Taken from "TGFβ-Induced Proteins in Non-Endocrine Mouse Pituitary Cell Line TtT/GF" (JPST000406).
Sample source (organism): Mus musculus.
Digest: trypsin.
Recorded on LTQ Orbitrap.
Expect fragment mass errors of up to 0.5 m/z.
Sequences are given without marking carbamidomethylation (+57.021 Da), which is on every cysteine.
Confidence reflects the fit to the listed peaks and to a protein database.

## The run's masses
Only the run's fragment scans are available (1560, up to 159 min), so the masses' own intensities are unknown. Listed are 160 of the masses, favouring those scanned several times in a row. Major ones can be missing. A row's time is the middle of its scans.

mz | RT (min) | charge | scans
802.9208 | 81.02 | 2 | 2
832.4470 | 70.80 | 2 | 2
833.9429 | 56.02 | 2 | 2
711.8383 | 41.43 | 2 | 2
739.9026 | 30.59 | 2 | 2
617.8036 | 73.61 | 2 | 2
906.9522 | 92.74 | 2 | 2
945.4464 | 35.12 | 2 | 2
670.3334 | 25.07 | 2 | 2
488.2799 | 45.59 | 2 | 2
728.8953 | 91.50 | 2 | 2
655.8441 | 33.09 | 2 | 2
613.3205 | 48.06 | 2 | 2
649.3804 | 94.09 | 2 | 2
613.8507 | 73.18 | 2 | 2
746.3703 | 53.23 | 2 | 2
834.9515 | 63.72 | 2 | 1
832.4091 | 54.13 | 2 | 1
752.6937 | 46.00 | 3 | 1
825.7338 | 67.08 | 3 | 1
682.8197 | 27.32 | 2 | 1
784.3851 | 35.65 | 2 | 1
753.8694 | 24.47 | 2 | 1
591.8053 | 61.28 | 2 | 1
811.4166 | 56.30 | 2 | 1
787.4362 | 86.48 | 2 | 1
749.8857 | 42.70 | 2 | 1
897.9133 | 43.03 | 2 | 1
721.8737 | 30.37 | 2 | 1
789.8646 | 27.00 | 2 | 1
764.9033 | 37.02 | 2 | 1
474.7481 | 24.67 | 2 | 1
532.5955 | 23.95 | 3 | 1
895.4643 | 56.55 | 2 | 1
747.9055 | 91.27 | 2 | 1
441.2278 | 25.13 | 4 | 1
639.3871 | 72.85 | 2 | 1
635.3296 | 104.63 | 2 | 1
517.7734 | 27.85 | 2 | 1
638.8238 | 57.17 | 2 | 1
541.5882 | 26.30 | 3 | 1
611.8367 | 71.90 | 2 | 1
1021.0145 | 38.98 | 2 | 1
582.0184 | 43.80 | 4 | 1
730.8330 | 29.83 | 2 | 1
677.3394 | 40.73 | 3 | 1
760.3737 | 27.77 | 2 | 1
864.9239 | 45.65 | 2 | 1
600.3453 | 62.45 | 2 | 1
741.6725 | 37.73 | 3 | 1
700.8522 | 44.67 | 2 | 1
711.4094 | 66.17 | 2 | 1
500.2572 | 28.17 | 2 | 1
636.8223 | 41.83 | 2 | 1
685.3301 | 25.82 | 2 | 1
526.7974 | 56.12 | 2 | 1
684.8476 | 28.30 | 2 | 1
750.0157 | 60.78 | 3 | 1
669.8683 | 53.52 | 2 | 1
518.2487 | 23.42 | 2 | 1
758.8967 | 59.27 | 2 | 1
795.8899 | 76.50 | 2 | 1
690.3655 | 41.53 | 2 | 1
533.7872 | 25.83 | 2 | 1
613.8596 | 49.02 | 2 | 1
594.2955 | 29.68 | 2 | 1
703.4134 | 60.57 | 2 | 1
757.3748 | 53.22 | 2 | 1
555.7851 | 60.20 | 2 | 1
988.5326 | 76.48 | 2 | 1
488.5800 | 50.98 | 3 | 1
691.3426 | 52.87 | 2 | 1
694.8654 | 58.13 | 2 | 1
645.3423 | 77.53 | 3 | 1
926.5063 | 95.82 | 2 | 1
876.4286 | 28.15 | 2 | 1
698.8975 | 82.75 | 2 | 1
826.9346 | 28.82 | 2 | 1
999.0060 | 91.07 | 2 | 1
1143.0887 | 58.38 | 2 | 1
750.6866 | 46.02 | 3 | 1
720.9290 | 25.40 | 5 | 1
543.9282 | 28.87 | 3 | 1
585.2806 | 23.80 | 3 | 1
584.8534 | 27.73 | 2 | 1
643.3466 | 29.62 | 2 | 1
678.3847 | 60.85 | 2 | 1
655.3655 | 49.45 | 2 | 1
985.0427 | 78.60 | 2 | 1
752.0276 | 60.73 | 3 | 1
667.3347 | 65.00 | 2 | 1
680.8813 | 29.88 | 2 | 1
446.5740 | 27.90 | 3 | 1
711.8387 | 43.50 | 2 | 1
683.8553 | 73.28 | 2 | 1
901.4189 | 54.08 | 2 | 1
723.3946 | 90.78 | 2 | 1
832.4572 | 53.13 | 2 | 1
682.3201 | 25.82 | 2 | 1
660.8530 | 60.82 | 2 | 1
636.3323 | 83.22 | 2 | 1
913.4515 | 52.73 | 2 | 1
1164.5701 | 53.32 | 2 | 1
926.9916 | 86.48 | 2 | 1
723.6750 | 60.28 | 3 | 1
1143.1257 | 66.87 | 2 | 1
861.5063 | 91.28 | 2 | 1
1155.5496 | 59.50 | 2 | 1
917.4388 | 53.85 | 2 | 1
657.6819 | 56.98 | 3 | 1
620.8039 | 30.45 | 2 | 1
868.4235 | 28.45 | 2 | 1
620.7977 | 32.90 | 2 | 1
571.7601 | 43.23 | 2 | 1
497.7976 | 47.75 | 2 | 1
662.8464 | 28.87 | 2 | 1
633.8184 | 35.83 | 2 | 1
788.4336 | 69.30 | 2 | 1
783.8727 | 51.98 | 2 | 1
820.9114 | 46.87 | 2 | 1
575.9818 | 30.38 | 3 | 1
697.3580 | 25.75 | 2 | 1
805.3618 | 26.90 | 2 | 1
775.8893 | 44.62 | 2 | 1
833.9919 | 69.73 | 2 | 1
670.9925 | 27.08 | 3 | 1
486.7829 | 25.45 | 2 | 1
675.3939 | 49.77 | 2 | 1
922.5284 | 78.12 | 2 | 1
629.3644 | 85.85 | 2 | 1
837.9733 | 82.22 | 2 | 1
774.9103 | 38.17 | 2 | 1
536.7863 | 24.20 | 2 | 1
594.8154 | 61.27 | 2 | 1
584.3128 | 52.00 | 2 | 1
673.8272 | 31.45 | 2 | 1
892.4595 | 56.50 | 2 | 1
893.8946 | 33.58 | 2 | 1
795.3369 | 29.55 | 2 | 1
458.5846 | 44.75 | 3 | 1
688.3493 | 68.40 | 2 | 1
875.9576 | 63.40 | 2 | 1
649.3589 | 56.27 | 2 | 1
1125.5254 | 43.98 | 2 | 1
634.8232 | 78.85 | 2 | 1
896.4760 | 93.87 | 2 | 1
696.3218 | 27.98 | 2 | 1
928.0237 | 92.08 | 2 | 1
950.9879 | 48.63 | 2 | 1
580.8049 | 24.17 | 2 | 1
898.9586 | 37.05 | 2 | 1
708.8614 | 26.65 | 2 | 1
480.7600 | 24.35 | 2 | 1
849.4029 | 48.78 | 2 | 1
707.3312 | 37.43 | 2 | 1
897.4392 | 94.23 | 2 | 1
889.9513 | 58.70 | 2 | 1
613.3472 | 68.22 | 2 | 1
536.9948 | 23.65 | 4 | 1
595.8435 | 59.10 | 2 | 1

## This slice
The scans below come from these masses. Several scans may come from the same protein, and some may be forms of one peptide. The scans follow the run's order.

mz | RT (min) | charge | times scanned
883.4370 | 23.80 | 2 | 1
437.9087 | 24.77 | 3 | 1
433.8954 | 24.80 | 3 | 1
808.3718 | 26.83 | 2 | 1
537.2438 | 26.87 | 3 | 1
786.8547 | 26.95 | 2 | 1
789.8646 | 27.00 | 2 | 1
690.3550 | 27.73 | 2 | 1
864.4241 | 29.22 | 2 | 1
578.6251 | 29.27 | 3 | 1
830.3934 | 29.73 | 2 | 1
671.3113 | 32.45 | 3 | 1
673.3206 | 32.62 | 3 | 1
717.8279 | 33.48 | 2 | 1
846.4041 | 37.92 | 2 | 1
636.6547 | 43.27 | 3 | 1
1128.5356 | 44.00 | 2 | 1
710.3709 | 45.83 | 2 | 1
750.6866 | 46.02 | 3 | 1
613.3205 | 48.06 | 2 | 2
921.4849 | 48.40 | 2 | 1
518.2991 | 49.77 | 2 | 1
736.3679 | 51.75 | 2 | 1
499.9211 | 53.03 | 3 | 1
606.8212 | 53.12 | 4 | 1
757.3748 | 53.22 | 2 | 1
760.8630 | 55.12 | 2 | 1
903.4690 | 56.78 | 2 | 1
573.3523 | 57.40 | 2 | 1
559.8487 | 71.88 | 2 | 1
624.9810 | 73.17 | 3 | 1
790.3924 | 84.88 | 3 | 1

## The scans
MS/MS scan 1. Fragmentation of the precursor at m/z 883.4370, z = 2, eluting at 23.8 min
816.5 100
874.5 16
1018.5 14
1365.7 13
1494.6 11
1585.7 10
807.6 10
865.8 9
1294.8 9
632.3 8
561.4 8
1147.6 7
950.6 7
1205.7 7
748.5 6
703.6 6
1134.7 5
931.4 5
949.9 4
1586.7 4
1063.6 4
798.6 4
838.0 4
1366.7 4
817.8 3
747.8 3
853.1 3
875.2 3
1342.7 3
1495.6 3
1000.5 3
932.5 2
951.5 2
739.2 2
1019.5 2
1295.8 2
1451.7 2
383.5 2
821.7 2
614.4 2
Top hit: K[+6.0201]HEAFESDLAAHQDR[+6.0201] (confidence 0.99)
From: Alpha-actinin-4 (Actn4, P57780) (or a close relative)
Annotation: b3-H2O+ at 383.5; y4+ at 561.4; y5-H2O+ at 614.4; y5+ at 632.3; y6+ at 703.6; y13++ at 747.8; b6+ at 748.5; y7-H2O+ at 798.6; y14-H2O++ or a7+ at 807.6; y7+ at 816.5; precursor-H2O++ at 874.5; y8+ at 931.4; b8+ at 950.6; b8+ iso1 at 951.5; y9-H2O+ at 1000.5; y9+ at 1018.5; y9+ iso1 at 1019.5; b9+ at 1063.6; b10+ at 1134.7; y10+ at 1147.6; b11+ at 1205.7; y11+ at 1294.8; y11+ iso1 at 1295.8; b12+ at 1342.7; y12+ at 1365.7; y12+ iso1 at 1366.7; y13+ at 1494.6; y13+ iso1 at 1495.6; b14+ at 1585.7; b14+ iso1 at 1586.7

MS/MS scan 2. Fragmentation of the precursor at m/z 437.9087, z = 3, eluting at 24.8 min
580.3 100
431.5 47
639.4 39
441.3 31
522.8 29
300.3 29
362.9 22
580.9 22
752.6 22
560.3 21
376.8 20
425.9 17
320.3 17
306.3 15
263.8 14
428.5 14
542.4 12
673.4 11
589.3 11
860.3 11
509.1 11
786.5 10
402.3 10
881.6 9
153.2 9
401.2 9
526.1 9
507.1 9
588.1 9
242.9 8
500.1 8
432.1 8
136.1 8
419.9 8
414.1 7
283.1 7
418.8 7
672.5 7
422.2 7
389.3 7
Top hit: HR[+6.0201]PELIEYDK[+6.0201] (confidence 0.99)
From: Alpha-actinin-4 (Actn4, P57780)
Annotation: y1+ at 153.2; b4++ at 263.8; b2+ at 300.3; b5++ at 320.3; b6++ at 376.8; y3+ at 431.5; b7++ at 441.3; y8++ at 507.1; b8++ at 522.8; y4-H2O+ at 542.4; y4+ at 560.3; b9++ at 580.3; y9++ at 588.1; b5+ at 639.4; y5+ at 673.4; b6+ at 752.6; y6+ at 786.5; b7+ at 881.6

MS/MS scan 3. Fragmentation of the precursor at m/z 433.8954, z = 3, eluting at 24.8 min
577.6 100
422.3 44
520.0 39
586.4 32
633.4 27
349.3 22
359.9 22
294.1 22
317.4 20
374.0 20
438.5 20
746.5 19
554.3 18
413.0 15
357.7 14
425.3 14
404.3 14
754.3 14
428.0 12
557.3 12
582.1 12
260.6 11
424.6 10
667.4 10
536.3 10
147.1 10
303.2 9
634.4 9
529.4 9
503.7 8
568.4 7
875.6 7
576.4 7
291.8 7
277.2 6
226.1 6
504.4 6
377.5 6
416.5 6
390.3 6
Top hit: HRPELIEYDK (confidence 0.99)
From: Alpha-actinin-4 (Actn4, P57780)
Annotation: y1+ at 147.1; b4++ at 260.6; b2-NH3+ at 277.2; b2+ at 294.1; b5++ at 317.4; b6++ at 374.0; y3+ at 425.3; precursor-H2O+++ at 428.0; b7++ at 438.5; y8++ at 503.7; b8++ at 520.0; y4-H2O+ at 536.3; y4+ at 554.3; b9-H2O++ at 568.4; b9++ at 577.6; y9++ at 582.1; b5+ at 633.4; b5+ iso1 at 634.4; y5+ at 667.4; b6+ at 746.5; b7+ at 875.6

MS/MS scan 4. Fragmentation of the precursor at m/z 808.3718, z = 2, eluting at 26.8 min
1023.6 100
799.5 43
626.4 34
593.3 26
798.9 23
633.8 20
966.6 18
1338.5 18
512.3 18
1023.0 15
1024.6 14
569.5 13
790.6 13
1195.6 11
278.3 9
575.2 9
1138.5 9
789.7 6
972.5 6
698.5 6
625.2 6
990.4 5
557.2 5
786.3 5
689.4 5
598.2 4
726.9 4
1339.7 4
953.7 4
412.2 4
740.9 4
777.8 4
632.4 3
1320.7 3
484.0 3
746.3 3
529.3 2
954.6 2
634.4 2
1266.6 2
Top hit: YGEAGDGPGWGGPHPR[+6.0201] (confidence 0.99)
From: Valine--tRNA ligase (Vars1, Q9Z1Q9)
Annotation: y2+ at 278.3; y9++ at 484.0; y4+ at 512.3; y5+ at 569.5; b6-H2O+ at 575.2; b6+ at 593.3; y6+ at 626.4; b7-H2O+ at 632.4; y13++ at 633.8; y14-H2O++ at 689.4; y14++ at 698.5; y15++ at 726.9; b9-H2O+ at 786.3; precursor-H2O++ at 799.5; y9+ at 966.6; b10-H2O+ at 972.5; b10+ at 990.4; y10+ at 1023.6; y10+ iso1 at 1024.6; y11+ at 1138.5; y12+ at 1195.6; y13+ at 1266.6; b14-H2O+ at 1320.7; b14+ at 1338.5; b14+ iso1 at 1339.7

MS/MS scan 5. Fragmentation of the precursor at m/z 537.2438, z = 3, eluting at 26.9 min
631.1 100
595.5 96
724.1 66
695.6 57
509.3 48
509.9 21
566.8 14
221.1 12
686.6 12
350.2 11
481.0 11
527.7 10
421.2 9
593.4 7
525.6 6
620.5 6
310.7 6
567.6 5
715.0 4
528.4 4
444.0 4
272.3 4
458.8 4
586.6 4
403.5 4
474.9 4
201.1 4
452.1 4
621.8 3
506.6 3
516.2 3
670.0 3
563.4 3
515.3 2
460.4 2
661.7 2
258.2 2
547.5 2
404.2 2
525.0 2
Relative to scan 4, this peptide measures about 6.02 Da lighter. The peaks in common include scan 4's b6+. Moved by the same mass, divided by the ion's charge: that scan's y2+ to 272.3, y5+ to 563.4, y6+ to 620.5, y9++ to 481.0, y13++ to 631.1.
Top hit: YGEAGDGPGWGGPHPR (confidence 0.99)
From: Valine--tRNA ligase (Vars1, Q9Z1Q9)
Annotation: b2+ at 221.1; y2+ at 272.3; b3+ at 350.2; b4+ or y13+++ at 421.2; b5-H2O+ at 460.4; y9++ at 481.0; y10++ at 509.3; y5+ at 563.4; y11++ at 566.8; b6+ at 593.4; y12++ at 595.5; y6+ at 620.5; y13++ at 631.1; b14++ at 670.0; y14-H2O++ at 686.6; y14++ at 695.6; y15++ at 724.1

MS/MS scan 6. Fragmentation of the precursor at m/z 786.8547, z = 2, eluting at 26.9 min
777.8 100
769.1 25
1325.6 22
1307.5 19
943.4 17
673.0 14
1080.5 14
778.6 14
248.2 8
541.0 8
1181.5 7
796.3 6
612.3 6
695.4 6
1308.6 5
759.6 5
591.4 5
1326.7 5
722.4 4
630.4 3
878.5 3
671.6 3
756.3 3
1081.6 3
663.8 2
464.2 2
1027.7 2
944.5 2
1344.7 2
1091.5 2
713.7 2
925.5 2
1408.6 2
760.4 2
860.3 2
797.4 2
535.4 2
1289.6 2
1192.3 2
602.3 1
Top hit: EVYTHFTCATDTK (confidence 0.99)
From: Guanine nucleotide-binding protein G(i) subunit alpha-3 (Gnai3, Q9DC51)
Annotation: y2+ at 248.2; y4+ at 464.2; y5+ at 535.4; y9++ at 541.0; y10++ at 591.4; b5-H2O+ at 612.3; b5+ at 630.4; y11++ at 673.0; y6+ at 695.4; y12++ at 722.4; precursor-H2O++ at 777.8; y7+ at 796.3; y7+ iso1 at 797.4; b7+ at 878.5; y8-H2O+ at 925.5; y8+ at 943.4; y8+ iso1 at 944.5; y9+ at 1080.5; b9-H2O+ at 1091.5; y10+ at 1181.5; b11-H2O+ at 1307.5; b11-H2O+ iso1 at 1308.6; b11+ at 1325.6; y11+ at 1344.7; b12-H2O+ at 1408.6

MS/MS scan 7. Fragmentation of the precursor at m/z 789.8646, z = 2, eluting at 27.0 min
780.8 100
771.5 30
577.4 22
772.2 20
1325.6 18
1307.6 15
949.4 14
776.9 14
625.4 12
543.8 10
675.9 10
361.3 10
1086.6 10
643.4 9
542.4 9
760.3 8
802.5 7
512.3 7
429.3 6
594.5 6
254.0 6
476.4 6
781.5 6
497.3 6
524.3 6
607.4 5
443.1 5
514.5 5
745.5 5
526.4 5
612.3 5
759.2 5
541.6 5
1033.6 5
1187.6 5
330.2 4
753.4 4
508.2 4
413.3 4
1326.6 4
Compared with scan 6, this peptide measures about 6.02 Da heavier. Shared peaks include scan 6's b11+. Shifted by that mass, divided by the ion's charge: that scan's y2+ to 254.0, y7+ to 802.5, y8+ to 949.4, y9+ to 1086.6, y9++ to 543.8.
Top hit: EVYTHFTCATDTK[+6.0201] (confidence 0.99)
From: Guanine nucleotide-binding protein G(i) subunit alpha-3 (Gnai3, Q9DC51)
Annotation: y2+ at 254.0; y5-NH3+ at 524.3; y9++ at 543.8; y10++ at 594.5; b5-H2O+ at 612.3; y11++ at 675.9; b6-H2O+ at 759.2; precursor-H2O++ at 780.8; y7+ at 802.5; y8+ at 949.4; y9+ at 1086.6; y10+ at 1187.6; b11-H2O+ at 1307.6; b11+ at 1325.6; b11+ iso1 at 1326.6

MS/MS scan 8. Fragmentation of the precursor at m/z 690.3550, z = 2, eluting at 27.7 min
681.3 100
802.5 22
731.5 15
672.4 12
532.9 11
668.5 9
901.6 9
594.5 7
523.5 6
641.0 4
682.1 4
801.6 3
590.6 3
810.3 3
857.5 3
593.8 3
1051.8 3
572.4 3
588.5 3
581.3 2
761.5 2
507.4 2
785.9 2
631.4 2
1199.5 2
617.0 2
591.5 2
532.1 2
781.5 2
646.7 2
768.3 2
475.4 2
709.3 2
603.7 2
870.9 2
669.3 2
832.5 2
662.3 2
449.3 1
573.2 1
Top hit: EADYVAHATQLR[+6.0201] (confidence 0.99)
From: Heme-binding protein 1 (Hebp1, Q9R257)
Annotation: y4+ at 523.5; y9++ at 532.9; y10++ at 590.6; y5+ at 594.5; y11-H2O++ at 617.0; b6-H2O+ at 631.4; precursor-H2O++ at 681.3; y6+ at 731.5; y7+ at 802.5; b8+ at 857.5; y8+ at 901.6

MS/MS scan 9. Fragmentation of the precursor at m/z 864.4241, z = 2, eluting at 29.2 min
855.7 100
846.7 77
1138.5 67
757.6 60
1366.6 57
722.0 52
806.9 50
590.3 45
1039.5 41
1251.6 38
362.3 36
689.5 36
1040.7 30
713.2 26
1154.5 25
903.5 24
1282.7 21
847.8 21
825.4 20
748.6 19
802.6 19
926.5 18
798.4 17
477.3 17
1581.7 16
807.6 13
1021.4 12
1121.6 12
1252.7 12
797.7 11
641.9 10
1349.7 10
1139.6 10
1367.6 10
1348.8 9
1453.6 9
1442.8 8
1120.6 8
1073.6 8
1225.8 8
Top hit: DVACGANHTLVLDSQK (confidence 0.99)
From: Protein RCC2 (Rcc2, Q8BK67)
Annotation: y3+ at 362.3; y4+ at 477.3; y5+ at 590.3; y12++ at 641.9; y6+ at 689.5; y13++ at 722.0; y14-H2O++ at 748.6; y14++ at 757.6; y7+ at 802.6; y15++ at 806.9; b8+ at 825.4; precursor-H2O++ at 855.7; y8+ at 903.5; b9+ at 926.5; b10-H2O+ at 1021.4; b10+ at 1039.5; b11-H2O+ at 1120.6; b11-NH3+ at 1121.6; b11+ at 1138.5; b11+ iso1 at 1139.6; y10+ at 1154.5; y11+ at 1225.8; b12+ at 1251.6; b12+ iso1 at 1252.7; y12+ at 1282.7; b13-NH3+ at 1349.7; b13+ at 1366.6; b13+ iso1 at 1367.6; y13+ at 1442.8; b14+ at 1453.6; b15+ at 1581.7

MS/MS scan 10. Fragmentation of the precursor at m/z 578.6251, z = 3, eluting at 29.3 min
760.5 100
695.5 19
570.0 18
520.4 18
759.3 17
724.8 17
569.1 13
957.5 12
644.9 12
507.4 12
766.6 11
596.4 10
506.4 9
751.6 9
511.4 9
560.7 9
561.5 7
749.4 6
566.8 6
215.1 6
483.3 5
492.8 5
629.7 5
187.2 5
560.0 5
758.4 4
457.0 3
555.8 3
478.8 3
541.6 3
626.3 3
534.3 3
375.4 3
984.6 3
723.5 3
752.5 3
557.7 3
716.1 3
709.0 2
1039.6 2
Against scan 9, this peptide measures about 6.02 Da heavier. Shared peaks include scan 9's b10+. Moved by the same mass, divided by the ion's charge: that scan's y4+ to 483.3, y5+ to 596.4, y6+ to 695.5, y12++ to 644.9, y13++ to 724.8.
Top hit: DVACGANHTLVLDSQK[+6.0201] (confidence 0.90)
From: Protein RCC2 (Rcc2, Q8BK67)
Annotation: a2+ at 187.2; b2+ at 215.1; y4+ at 483.3; y14+++ at 507.4; b10-H2O++ at 511.4; b10++ at 520.4; b11-H2O++ at 560.7; b11++ at 570.0; y5+ at 596.4; b12++ at 626.3; y12++ at 644.9; y6+ at 695.5; y13++ at 724.8; y14-H2O++ at 751.6; y14++ at 760.5; b10+ at 1039.6

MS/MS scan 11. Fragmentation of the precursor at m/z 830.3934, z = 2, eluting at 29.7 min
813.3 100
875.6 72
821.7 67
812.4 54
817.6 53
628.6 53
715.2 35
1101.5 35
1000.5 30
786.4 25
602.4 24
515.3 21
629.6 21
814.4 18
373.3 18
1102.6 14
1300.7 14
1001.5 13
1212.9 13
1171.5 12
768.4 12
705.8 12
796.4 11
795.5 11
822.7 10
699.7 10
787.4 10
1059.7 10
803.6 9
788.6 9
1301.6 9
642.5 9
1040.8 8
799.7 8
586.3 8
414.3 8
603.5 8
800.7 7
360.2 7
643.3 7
Top hit: CAQAQTGIDLSTCTK[+6.0201] (confidence 0.99)
From: Cell cycle and apoptosis regulator protein 2 (Ccar2, Q8VDP4)
Annotation: b3+ at 360.2; y3+ at 414.3; y4+ at 515.3; y5+ at 602.4; y5+ iso1 at 603.5; y13-H2O++ at 705.8; y6+ at 715.2; b8-H2O+ at 812.4; b8-NH3+ or y7-NH3+ at 813.3; precursor-H2O++ at 821.7; y9+ at 1000.5; y9+ iso1 at 1001.5; y10+ at 1101.5; y10+ iso1 at 1102.6; y12+ at 1300.7; y12+ iso1 at 1301.6

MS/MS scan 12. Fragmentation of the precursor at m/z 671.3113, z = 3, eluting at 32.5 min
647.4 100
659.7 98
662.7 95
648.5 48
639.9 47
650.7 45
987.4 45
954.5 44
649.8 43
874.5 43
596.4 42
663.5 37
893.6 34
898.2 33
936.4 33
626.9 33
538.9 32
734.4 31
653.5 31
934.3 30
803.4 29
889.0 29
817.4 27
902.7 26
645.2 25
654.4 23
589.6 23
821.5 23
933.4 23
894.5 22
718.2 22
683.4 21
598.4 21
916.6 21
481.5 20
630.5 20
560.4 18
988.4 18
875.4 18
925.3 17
Top hit: AHPPMIAVGSDDSSPNSMAK (confidence 0.99)
From: Nucleoporin SEH1 (Seh1l, Q8R2U0)
Annotation: b10++ at 481.5; b11++ at 538.9; b12++ at 596.4; y12++ at 598.4; b13++ at 639.9; y6+ or b6+ at 647.4; y14++ or b14++ at 683.4; b7+ at 718.2; y7+ at 734.4; y8-H2O+ at 803.4; b8+ at 817.4; y8+ at 821.5; b9+ at 874.5; b9+ iso1 at 875.4; b18-H2O++ at 889.0; b18++ at 898.2; y18++ at 902.7; b19++ at 933.4; y9+ at 936.4

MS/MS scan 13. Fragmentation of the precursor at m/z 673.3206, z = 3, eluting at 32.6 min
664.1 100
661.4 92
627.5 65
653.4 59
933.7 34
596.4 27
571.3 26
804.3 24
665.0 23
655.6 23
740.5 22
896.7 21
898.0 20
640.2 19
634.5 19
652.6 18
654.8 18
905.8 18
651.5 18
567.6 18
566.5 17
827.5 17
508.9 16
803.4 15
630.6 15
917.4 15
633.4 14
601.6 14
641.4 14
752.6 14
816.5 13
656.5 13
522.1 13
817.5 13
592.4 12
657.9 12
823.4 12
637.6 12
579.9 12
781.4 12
Against scan 12, this peptide measures about 6.03 Da heavier. The peaks in common include that scan's b12++, b13++, b18++ and b19++. Shifted by that mass, divided by the ion's charge: scan 12's y7+ to 740.5, y8+ to 827.5, y12++ to 601.6, y18++ to 905.8.
Top hit: AHPPMIAVGSDDSSPNSMAK[+6.0201] (confidence 0.70) or something else (confidence 0.30)
From: Nucleoporin SEH1 (Seh1l, Q8R2U0), if the peptide is right
Annotation: b12++ at 596.4; y12++ at 601.6; b13++ at 640.2; y6+ at 653.4; y7+ at 740.5; y8+ at 827.5; b18++ at 898.0; y18++ at 905.8; b19++ at 933.7

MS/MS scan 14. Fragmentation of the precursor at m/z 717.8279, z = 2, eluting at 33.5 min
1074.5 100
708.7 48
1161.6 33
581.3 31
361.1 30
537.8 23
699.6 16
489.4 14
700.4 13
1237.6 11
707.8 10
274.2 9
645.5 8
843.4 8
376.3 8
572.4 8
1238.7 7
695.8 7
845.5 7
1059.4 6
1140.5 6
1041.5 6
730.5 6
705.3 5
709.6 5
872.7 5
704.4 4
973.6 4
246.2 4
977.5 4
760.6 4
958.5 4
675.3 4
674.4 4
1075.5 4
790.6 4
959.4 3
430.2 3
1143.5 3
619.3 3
Top hit: CLSPGCDGVLGSGR (confidence 0.99)
From: ADAMTS-like protein 4 (Adamtsl4, Q80T21)
Annotation: a2+ at 246.2; b2+ at 274.2; b3+ at 361.1; y4+ at 376.3; a4+ at 430.2; y5+ at 489.4; y11++ at 537.8; y12-H2O++ at 572.4; y12++ at 581.3; y7+ at 645.5; b6+ at 675.3; precursor-H2O++ at 708.7; y8+ at 760.6; b7+ at 790.6; y10+ at 977.5; b10-H2O+ at 1041.5; b10+ at 1059.4; y11+ at 1074.5; y11+ iso1 at 1075.5; y12-H2O+ at 1143.5; y12+ at 1161.6

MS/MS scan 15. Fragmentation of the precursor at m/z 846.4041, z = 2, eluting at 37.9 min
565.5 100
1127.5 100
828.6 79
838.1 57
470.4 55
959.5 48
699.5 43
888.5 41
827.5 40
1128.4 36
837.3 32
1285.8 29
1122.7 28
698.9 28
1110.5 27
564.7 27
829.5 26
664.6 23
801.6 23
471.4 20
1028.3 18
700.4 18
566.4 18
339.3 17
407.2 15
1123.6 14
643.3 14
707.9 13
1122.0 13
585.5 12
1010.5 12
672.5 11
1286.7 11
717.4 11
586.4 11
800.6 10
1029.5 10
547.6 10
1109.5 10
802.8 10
Top hit: NYEYYASHVPESVK[+6.0201] (confidence 0.99)
From: 3'(2'),5'-bisphosphate nucleotidase 1 (Bpnt1, Q9Z0S1)
Annotation: y3+ at 339.3; b3+ at 407.2; y5+ at 565.5; y5+ iso1 at 566.4; y11++ at 643.3; y6+ at 664.6; y12++ at 707.9; y7+ at 801.6; y7+ iso1 at 802.8; precursor-H2O++ at 837.3; y8+ at 888.5; y9+ at 959.5; b8-H2O+ at 1010.5; b8+ at 1028.3; b8+ iso1 at 1029.5; b9-H2O+ at 1109.5; b9-NH3+ at 1110.5; y10+ at 1122.7; y10+ iso1 at 1123.6; b9+ at 1127.5; b9+ iso1 at 1128.4; y11+ at 1285.8; y11+ iso1 at 1286.7

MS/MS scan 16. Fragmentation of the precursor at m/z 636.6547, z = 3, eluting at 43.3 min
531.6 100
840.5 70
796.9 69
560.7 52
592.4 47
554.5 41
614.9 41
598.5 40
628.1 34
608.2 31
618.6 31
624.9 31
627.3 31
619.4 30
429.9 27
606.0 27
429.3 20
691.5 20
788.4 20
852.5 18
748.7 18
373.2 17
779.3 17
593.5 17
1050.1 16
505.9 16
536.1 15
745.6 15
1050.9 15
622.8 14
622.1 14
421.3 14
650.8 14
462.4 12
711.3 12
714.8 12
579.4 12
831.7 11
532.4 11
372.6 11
Top hit: DLSPNHWAEIHQEVAR[+6.0201] (confidence 0.99)
From: Rho guanine nucleotide exchange factor 40 (Arhgef40, Q3UPH7)
Annotation: y6++ at 373.2; y7++ at 429.9; y13+++ at 531.6; y14+++ at 560.7; y15+++ at 598.5; y5+ at 608.2; y10++ at 622.8; b11++ at 650.8; y11++ at 691.5; b12++ at 714.8; y6+ at 745.6; y12++ at 748.7; b13++ at 779.3; y13++ at 796.9; y14++ at 840.5

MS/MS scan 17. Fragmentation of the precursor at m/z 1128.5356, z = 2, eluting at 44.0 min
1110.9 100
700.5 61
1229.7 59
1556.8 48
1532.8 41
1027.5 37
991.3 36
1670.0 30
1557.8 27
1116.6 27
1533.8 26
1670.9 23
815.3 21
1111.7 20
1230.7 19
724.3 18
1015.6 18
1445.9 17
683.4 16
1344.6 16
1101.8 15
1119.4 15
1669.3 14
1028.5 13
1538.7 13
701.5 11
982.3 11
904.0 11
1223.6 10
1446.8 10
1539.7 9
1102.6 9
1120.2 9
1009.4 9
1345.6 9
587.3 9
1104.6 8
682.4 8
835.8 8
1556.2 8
Top hit: FQSSHHSTDITSLDQYVER[+6.0201] (confidence 0.99)
From: Endoplasmin (Hsp90b1, P08113)
Annotation: b5+ at 587.3; y5-H2O+ at 682.4; y5-NH3+ at 683.4; y5+ at 700.5; y5+ iso1 at 701.5; b6+ at 724.3; y6+ at 815.3; y14++ at 835.8; y15++ at 904.0; y17-H2O++ at 982.3; y17++ at 991.3; b9-H2O+ at 1009.4; y8+ at 1015.6; b9+ at 1027.5; b9+ iso1 at 1028.5; y9+ at 1116.6; precursor-H2O++ at 1119.4; b11-H2O+ at 1223.6; y10+ at 1229.7; y10+ iso1 at 1230.7; y12+ at 1445.9; y12+ iso1 at 1446.8; y13+ at 1532.8; y13+ iso1 at 1533.8; b14-H2O+ at 1538.7; b14+ at 1556.8; b14+ iso1 at 1557.8; y14+ at 1670.0; y14+ iso1 at 1670.9

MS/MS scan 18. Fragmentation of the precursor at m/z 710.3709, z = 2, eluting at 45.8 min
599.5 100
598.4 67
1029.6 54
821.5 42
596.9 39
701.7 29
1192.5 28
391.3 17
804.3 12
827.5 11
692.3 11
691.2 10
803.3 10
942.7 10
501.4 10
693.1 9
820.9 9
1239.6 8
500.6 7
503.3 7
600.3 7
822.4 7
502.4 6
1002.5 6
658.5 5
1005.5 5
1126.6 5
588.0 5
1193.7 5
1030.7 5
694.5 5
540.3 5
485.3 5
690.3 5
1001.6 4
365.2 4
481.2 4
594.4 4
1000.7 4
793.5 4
Top hit: NLYSDDIPHALR[+6.0201] (confidence 0.99)
From: Eukaryotic translation initiation factor 3 subunit E (Eif3e, P60229)
Annotation: y3+ at 365.2; b3+ at 391.3; y4-NH3+ at 485.3; y10-H2O++ at 588.0; y10++ at 596.9; y5+ at 599.5; y5+ iso1 at 600.3; b6-H2O+ at 690.3; b6-NH3+ at 691.2; y6-H2O+ at 694.5; precursor-H2O++ at 701.7; a7+ at 793.5; b7-H2O+ at 803.3; b7-NH3+ at 804.3; b7+ at 821.5; b7+ iso1 at 822.4; y7+ at 827.5; y8+ at 942.7; y9+ at 1029.6; y9+ iso1 at 1030.7; b10+ at 1126.6; y10+ at 1192.5; y10+ iso1 at 1193.7; b11+ at 1239.6

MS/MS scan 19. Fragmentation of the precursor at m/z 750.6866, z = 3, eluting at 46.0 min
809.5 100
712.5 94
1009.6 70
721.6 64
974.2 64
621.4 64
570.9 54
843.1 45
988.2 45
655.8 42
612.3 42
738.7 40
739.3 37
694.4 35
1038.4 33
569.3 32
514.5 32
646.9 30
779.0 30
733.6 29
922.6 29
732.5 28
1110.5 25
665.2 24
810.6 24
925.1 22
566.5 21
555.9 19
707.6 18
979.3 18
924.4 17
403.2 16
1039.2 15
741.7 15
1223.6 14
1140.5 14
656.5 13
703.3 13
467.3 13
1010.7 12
Relative to scan 17, this peptide measures about 6.02 Da lighter. Moved by the same mass, divided by the ion's charge: scan 17's y5+ to 694.4, y6+ to 809.5, y8+ to 1009.6, y9+ to 1110.5, y17++ to 988.2.
Top hit: FQSSHHSTDITSLDQYVER (confidence 0.99)
From: Endoplasmin (Hsp90b1, P08113)
Annotation: y3+ at 403.2; b9++ at 514.5; y9++ at 555.9; b10++ at 570.9; y10++ or b11-H2O++ at 612.3; b11++ at 621.4; b12++ at 665.2; y5+ at 694.4; b13-H2O++ at 712.5; b13++ at 721.6; b14++ at 779.0; y6+ at 809.5; y6+ iso1 at 810.6; b15++ at 843.1; y7+ at 922.6; b16++ at 924.4; b17++ at 974.2; y17++ at 988.2; y8+ at 1009.6; y8+ iso1 at 1010.7; b18++ at 1038.4; y9+ at 1110.5; b10+ at 1140.5; b11-H2O+ or y10+ at 1223.6

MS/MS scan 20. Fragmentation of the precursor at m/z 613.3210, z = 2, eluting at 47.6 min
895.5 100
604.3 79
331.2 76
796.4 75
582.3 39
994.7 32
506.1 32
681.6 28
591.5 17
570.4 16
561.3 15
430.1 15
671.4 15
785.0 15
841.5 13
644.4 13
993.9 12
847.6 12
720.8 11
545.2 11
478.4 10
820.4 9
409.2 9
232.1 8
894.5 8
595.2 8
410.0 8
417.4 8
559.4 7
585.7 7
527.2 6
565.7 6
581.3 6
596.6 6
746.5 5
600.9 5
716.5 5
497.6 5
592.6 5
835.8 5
Top hit: CAVVDVPFGGAK[+6.0201] (confidence 0.90)
From: Glutamate dehydrogenase 1, mitochondrial (Glud1, P26443)
Annotation: b2+ at 232.1; b3+ at 331.2; b4+ at 430.1; b5-H2O+ at 527.2; b5+ at 545.2; y6+ at 582.3; precursor-H2O++ at 604.3; b6+ at 644.4; y7+ at 681.6; y8+ at 796.4; y9+ at 895.5; y10+ at 994.7

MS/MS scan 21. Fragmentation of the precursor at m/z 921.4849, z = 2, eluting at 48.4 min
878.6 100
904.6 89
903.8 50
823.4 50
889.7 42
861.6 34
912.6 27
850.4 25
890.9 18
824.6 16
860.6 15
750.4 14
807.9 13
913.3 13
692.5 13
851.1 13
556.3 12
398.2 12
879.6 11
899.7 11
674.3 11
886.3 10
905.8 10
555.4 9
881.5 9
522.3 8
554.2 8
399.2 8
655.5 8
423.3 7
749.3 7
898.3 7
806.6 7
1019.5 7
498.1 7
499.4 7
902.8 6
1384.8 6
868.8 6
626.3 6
Top hit: AASDIAM[+15.9949]TELPPTHPIR[+6.0201] (confidence 0.55) or something else (confidence 0.45)
From: 14-3-3 protein epsilon (Ywhae, P62259), if the peptide is right
Annotation: y7-NH3+ at 806.6; y7+ at 823.4; y7+ iso1 at 824.6; y15++ at 850.4; y16++ at 886.3; precursor-H2O++ at 912.6; precursor-NH3++ at 913.3; b10+ at 1019.5; y12+ at 1384.8

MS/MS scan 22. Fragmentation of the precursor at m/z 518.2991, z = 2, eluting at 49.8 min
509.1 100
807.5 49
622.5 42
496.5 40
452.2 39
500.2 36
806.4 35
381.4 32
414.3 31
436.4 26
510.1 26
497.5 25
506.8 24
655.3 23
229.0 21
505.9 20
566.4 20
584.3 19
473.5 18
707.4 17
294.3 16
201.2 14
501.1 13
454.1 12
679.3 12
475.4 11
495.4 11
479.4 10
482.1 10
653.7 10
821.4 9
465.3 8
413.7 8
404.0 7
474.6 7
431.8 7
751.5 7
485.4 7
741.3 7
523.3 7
Top hit: DINAVAASLR[+6.0201] (confidence 0.99)
From: eIF5-mimic protein 2 (Bzw1, Q9CQC6)
Annotation: a2+ at 201.2; y2+ at 294.3; y3+ at 381.4; b4+ at 414.3; y4+ at 452.2; a5+ at 485.4; precursor-H2O++ at 509.1; y5+ at 523.3; b6-H2O+ at 566.4; b6+ at 584.3; y6+ at 622.5; b7+ at 655.3; y8+ at 807.5

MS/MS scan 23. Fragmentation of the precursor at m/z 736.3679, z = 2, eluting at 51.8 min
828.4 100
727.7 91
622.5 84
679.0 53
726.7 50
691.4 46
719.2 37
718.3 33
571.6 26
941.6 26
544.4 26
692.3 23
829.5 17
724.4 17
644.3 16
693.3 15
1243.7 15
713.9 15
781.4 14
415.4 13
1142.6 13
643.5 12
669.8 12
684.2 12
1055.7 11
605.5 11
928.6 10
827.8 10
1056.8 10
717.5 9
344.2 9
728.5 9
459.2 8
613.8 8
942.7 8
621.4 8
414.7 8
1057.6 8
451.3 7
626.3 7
Top hit: DITSNIHFEAYR[+6.0201] (confidence 0.99)
From: Septin-9 (Septin9, Q80UG5)
Annotation: y2+ at 344.2; y6++ at 414.7; y3+ at 415.4; y4+ at 544.4; y10++ at 622.5; b6-H2O+ at 626.3; b6+ at 644.3; y11++ at 679.0; y5+ at 691.4; y5+ iso1 at 692.3; precursor-H2O++ at 727.7; b7+ at 781.4; y6+ at 828.4; y6+ iso1 at 829.5; b8+ at 928.6; y7+ at 941.6; y7+ iso1 at 942.7; y8+ at 1055.7; b9+ at 1057.6; y9+ at 1142.6; y10+ at 1243.7

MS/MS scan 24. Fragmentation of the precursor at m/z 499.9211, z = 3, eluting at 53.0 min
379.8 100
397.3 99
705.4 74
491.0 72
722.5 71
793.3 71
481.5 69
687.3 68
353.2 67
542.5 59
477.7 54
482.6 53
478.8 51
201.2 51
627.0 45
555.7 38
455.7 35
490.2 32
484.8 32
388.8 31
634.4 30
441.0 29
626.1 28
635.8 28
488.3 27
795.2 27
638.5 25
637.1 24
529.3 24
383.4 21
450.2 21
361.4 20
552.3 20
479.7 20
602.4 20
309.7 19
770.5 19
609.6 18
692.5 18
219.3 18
Top hit: DIVHSGLAYTMER[+6.0201] (confidence 0.99)
From: Glutamate dehydrogenase 1, mitochondrial (Glud1, P26443)
Annotation: a2+ at 201.2; y6++ at 388.8; b8++ at 397.3; b10++ at 529.3; y4+ at 542.5; b5+ at 552.3; y11++ at 635.8; y5+ at 705.4; b7+ at 722.5; b8+ at 793.3

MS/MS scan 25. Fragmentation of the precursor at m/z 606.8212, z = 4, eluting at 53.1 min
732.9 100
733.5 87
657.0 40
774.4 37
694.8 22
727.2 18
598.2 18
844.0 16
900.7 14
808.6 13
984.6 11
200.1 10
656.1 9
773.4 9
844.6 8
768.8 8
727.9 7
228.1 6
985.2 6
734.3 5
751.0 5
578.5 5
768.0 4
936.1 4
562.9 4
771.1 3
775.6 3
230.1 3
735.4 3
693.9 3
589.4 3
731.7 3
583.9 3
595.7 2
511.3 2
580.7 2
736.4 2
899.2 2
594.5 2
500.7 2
Top hit: NIDNPAIADIYTEHAHQVVVAK[+6.0201] (confidence 0.90)
From: WD repeat-containing protein 1 (Wdr1, O88342)
Annotation: a2+ at 200.1; b2+ at 228.1; y18+++ at 657.0; y12++ or y19+++ at 694.8; y20-H2O+++ at 727.2; y20+++ at 733.5; y13++ at 751.0; y14++ at 808.6; y15++ at 844.0; y16++ at 900.7; y17++ at 936.1; y18++ at 984.6

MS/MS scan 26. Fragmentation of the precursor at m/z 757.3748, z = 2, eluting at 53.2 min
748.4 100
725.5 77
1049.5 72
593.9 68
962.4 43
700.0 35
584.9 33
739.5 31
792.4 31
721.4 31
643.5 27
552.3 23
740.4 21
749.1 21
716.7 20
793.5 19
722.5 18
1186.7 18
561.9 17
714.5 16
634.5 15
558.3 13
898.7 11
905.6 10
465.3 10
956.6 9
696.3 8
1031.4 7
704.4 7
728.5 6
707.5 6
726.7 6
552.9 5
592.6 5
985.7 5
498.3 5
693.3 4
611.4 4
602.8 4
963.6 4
Relative to scan 24, the neutral mass is about 15.99 Da heavier. The peaks in common include scan 24's b5+ and b7+. Shifted by that mass, divided by the ion's charge: that scan's y4+ to 558.3, y5+ to 721.4, y11++ to 643.5.
Top hit: DIVHSGLAYTM[+15.9949]ER[+6.0201] (confidence 0.99)
From: Glutamate dehydrogenase 1, mitochondrial (Glud1, P26443)
Annotation: b4+ at 465.3; b5+ at 552.3; y4+ at 558.3; y10++ at 593.9; b11++ at 602.8; y11-H2O++ at 634.5; y11++ at 643.5; y12++ at 700.0; y5+ at 721.4; b7+ at 722.5; precursor-H2O++ at 748.4; y6+ at 792.4; y7+ at 905.6; b9+ at 956.6; y8+ at 962.4; y8+ iso1 at 963.6; y9-H2O+ at 1031.4; y9+ at 1049.5; y10+ at 1186.7

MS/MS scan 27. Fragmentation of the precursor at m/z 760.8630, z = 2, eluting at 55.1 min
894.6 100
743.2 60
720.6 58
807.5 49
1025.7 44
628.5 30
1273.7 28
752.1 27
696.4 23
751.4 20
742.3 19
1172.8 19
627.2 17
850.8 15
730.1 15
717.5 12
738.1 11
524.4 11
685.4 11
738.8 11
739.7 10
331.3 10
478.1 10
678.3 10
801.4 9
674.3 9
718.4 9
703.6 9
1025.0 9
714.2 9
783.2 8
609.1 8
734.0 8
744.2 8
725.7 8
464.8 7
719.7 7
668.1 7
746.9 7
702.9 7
Top hit: CSTFMSSPVTELR[+6.0201] (confidence 0.99)
From: Oxygen-dependent coproporphyrinogen-III oxidase, mitochondrial (Cpox, P36552)
Annotation: b3-H2O+ at 331.3; b4-H2O+ at 478.1; y4+ at 524.4; b5-H2O+ at 609.1; b5+ at 627.2; y11-H2O++ at 628.5; b6-H2O+ at 696.4; b6+ at 714.2; y6+ at 720.6; precursor-H2O++ at 752.1; b7-H2O+ at 783.2; b7+ at 801.4; y7+ at 807.5; y8+ at 894.6; y9+ at 1025.7; y10+ at 1172.8; y11+ at 1273.7

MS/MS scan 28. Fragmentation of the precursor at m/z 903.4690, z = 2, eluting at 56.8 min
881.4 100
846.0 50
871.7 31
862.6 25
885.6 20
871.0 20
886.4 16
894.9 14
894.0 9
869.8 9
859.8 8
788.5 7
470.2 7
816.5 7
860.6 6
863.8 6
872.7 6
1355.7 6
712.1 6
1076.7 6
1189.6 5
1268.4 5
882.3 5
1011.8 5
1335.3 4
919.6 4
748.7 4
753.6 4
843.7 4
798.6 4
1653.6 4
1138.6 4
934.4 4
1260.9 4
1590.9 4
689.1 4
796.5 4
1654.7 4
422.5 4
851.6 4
Top hit: DVSSVELLM[+15.9949]NNHQGIK[+6.0201] (confidence 0.90)
From: Spectrin beta chain, non-erythrocytic 1 (Sptbn1, Q62261)
Annotation: b5-H2O+ at 470.2; y14++ at 796.5; y7+ at 816.5; b8+ at 843.7; y15++ at 846.0; precursor-H2O++ at 894.0; y9+ at 1076.7; y10+ at 1189.6; b12+ at 1355.7

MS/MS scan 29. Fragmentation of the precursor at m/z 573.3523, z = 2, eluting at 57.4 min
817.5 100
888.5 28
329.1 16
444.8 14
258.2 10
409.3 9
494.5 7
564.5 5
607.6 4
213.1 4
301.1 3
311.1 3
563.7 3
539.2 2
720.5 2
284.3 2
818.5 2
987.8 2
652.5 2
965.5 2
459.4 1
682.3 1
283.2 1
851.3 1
Top hit: TGVAPIIDVVR[+6.0201] (confidence 0.99)
From: Large ribosomal subunit protein uL15 (Rpl27a, P14115)
Annotation: b3+ at 258.2; a4+ at 301.1; b4-H2O+ at 311.1; b4+ at 329.1; y7++ at 409.3; y8++ at 444.8; b6+ at 539.2; precursor-H2O++ at 564.5; y5+ at 607.6; b7+ at 652.5; y6+ at 720.5; y7+ at 817.5; y7+ iso1 at 818.5; y8+ at 888.5; b10+ at 965.5

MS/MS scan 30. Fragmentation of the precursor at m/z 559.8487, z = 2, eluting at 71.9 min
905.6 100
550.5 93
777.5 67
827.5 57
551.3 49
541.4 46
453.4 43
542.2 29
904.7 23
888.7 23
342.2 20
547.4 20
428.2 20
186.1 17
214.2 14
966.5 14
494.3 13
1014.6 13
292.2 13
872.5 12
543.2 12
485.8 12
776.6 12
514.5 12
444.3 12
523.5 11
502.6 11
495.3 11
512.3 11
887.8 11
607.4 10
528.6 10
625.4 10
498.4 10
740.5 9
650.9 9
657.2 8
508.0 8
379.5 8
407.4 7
Top hit: NVQGIIDILK[+6.0201] (confidence 0.99)
From: Leucine-rich PPR motif-containing protein, mitochondrial (Lrpprc, Q6PB66)
Annotation: a2+ at 186.1; b2+ at 214.2; b3+ at 342.2; y3+ at 379.5; y8++ at 453.4; y4+ at 494.3; b5+ at 512.3; precursor-H2O++ at 550.5; y5+ or b6-H2O+ at 607.4; b6+ at 625.4; b7+ at 740.5; y7+ at 777.5; y8+ at 905.6; b9+ at 966.5

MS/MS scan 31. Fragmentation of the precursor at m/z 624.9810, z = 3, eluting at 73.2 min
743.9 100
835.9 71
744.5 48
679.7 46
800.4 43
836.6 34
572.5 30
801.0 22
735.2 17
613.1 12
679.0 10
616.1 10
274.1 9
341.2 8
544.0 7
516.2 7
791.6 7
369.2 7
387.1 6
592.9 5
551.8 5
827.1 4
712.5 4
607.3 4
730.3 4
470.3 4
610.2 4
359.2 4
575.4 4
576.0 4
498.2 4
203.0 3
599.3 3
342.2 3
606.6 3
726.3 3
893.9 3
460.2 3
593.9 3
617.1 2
Top hit: SDALETLGFLNHYQMK[+6.0201] (confidence 0.99)
From: Heterogeneous nuclear ribonucleoprotein L (Hnrnpl, Q8R081)
Annotation: b2+ at 203.0; b3+ at 274.1; a4+ at 359.2; b4-H2O+ at 369.2; b4+ at 387.1; y7++ at 470.3; b5-H2O+ at 498.2; b5+ at 516.2; y8++ at 544.0; y9++ at 572.5; y4+ at 575.4; b6-H2O+ at 599.3; y11++ at 679.7; b7+ at 730.3; y12-H2O++ or y12-NH3++ at 735.2; y12++ at 743.9; y13++ at 800.4; y14++ at 835.9

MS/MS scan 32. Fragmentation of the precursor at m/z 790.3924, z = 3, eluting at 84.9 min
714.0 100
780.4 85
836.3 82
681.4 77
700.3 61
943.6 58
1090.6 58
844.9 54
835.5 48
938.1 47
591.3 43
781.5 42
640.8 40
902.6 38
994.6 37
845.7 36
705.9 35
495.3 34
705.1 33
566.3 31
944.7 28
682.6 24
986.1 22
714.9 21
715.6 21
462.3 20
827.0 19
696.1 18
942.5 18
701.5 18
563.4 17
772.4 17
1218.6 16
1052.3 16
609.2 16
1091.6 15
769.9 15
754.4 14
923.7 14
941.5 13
Top hit: YDGNHIPGSPLQFYVDAINSR[+6.0201] (confidence 0.99)
From: Filamin-C (Flnc, Q8VHX6)
Annotation: y4+ at 495.3; y5+ at 566.3; b12++ or y17+++ at 640.8; y6+ at 681.4; y6+ iso1 at 682.6; b6+ at 700.3; b13++ at 714.0; y7+ at 780.4; y7+ iso1 at 781.5; y15++ at 835.5; b15++ at 844.9; b16++ at 902.6; b17++ at 938.1; b9+ at 941.5; y8+ at 943.6; y8+ iso1 at 944.7; b18++ at 994.6; y9+ at 1090.6; y9+ iso1 at 1091.6; y10+ at 1218.6

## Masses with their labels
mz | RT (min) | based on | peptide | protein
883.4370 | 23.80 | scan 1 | K[+6.0201]HEAFESDLAAHQDR[+6.0201] | Actn4 (or a close relative)
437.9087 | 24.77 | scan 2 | HR[+6.0201]PELIEYDK[+6.0201] | Actn4
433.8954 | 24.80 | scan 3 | HRPELIEYDK | Actn4
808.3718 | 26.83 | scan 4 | YGEAGDGPGWGGPHPR[+6.0201] | Vars1
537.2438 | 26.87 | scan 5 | YGEAGDGPGWGGPHPR | Vars1
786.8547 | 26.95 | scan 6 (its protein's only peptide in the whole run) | EVYTHFTCATDTK | Gnai3 (rests on one peptide)
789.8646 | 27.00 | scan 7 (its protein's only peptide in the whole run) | EVYTHFTCATDTK[+6.0201] | Gnai3 (rests on one peptide)
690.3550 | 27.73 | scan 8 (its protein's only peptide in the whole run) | EADYVAHATQLR[+6.0201] | Hebp1 (rests on one peptide)
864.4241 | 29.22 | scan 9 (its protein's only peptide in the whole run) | DVACGANHTLVLDSQK | Rcc2 (rests on one peptide)
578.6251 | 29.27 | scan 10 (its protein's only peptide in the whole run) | DVACGANHTLVLDSQK[+6.0201] | Rcc2 (rests on one peptide)
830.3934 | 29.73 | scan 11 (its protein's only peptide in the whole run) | CAQAQTGIDLSTCTK[+6.0201] | Ccar2 (rests on one peptide)
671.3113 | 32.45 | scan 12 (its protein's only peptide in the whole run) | AHPPMIAVGSDDSSPNSMAK | Seh1l (rests on one peptide)
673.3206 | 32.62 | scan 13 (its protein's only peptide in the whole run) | AHPPMIAVGSDDSSPNSMAK[+6.0201] (uncertain) | Seh1l, if the peptide is right (rests on one peptide)
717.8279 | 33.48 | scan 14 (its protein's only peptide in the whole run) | CLSPGCDGVLGSGR | Adamtsl4 (rests on one peptide)
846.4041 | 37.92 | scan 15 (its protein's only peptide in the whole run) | NYEYYASHVPESVK[+6.0201] | Bpnt1 (rests on one peptide)
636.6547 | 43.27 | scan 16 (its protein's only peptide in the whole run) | DLSPNHWAEIHQEVAR[+6.0201] | Arhgef40 (rests on one peptide)
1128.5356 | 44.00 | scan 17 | FQSSHHSTDITSLDQYVER[+6.0201] | Hsp90b1
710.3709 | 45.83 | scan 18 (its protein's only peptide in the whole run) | NLYSDDIPHALR[+6.0201] | Eif3e (rests on one peptide)
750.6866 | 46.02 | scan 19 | FQSSHHSTDITSLDQYVER | Hsp90b1
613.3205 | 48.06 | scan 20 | CAVVDVPFGGAK[+6.0201] | Glud1
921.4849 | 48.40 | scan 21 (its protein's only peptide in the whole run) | AASDIAM[+15.9949]TELPPTHPIR[+6.0201] (uncertain) | Ywhae, if the peptide is right (rests on one peptide)
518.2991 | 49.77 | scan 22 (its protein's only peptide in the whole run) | DINAVAASLR[+6.0201] | Bzw1 (rests on one peptide)
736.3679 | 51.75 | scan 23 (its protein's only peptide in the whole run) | DITSNIHFEAYR[+6.0201] | Septin9 (rests on one peptide)
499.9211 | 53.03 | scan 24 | DIVHSGLAYTMER[+6.0201] | Glud1
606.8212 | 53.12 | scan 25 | NIDNPAIADIYTEHAHQVVVAK[+6.0201] | Wdr1
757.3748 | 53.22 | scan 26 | DIVHSGLAYTM[+15.9949]ER[+6.0201] | Glud1
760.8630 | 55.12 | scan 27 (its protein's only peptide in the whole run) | CSTFMSSPVTELR[+6.0201] | Cpox (rests on one peptide)
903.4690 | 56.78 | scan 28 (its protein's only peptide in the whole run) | DVSSVELLM[+15.9949]NNHQGIK[+6.0201] | Sptbn1 (rests on one peptide)
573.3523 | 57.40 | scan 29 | TGVAPIIDVVR[+6.0201] | Rpl27a
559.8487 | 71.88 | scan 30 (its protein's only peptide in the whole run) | NVQGIIDILK[+6.0201] | Lrpprc (rests on one peptide)
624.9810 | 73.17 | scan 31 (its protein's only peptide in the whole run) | SDALETLGFLNHYQMK[+6.0201] | Hnrnpl (rests on one peptide)
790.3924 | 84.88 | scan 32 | YDGNHIPGSPLQFYVDAINSR[+6.0201] | Flnc

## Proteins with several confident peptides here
- Scans 1, 2 and 3: 2 peptides of Alpha-actinin-4 (Actn4, P57780). These scans cover residues 206-215 and 456-470 of its 912 residues. 1 of the peptides could also come from a close relative.
- Scans 20, 24 and 26: 2 peptides of Glutamate dehydrogenase 1, mitochondrial (Glud1, P26443). These scans cover residues 172-183 and 504-516 of its 558 residues.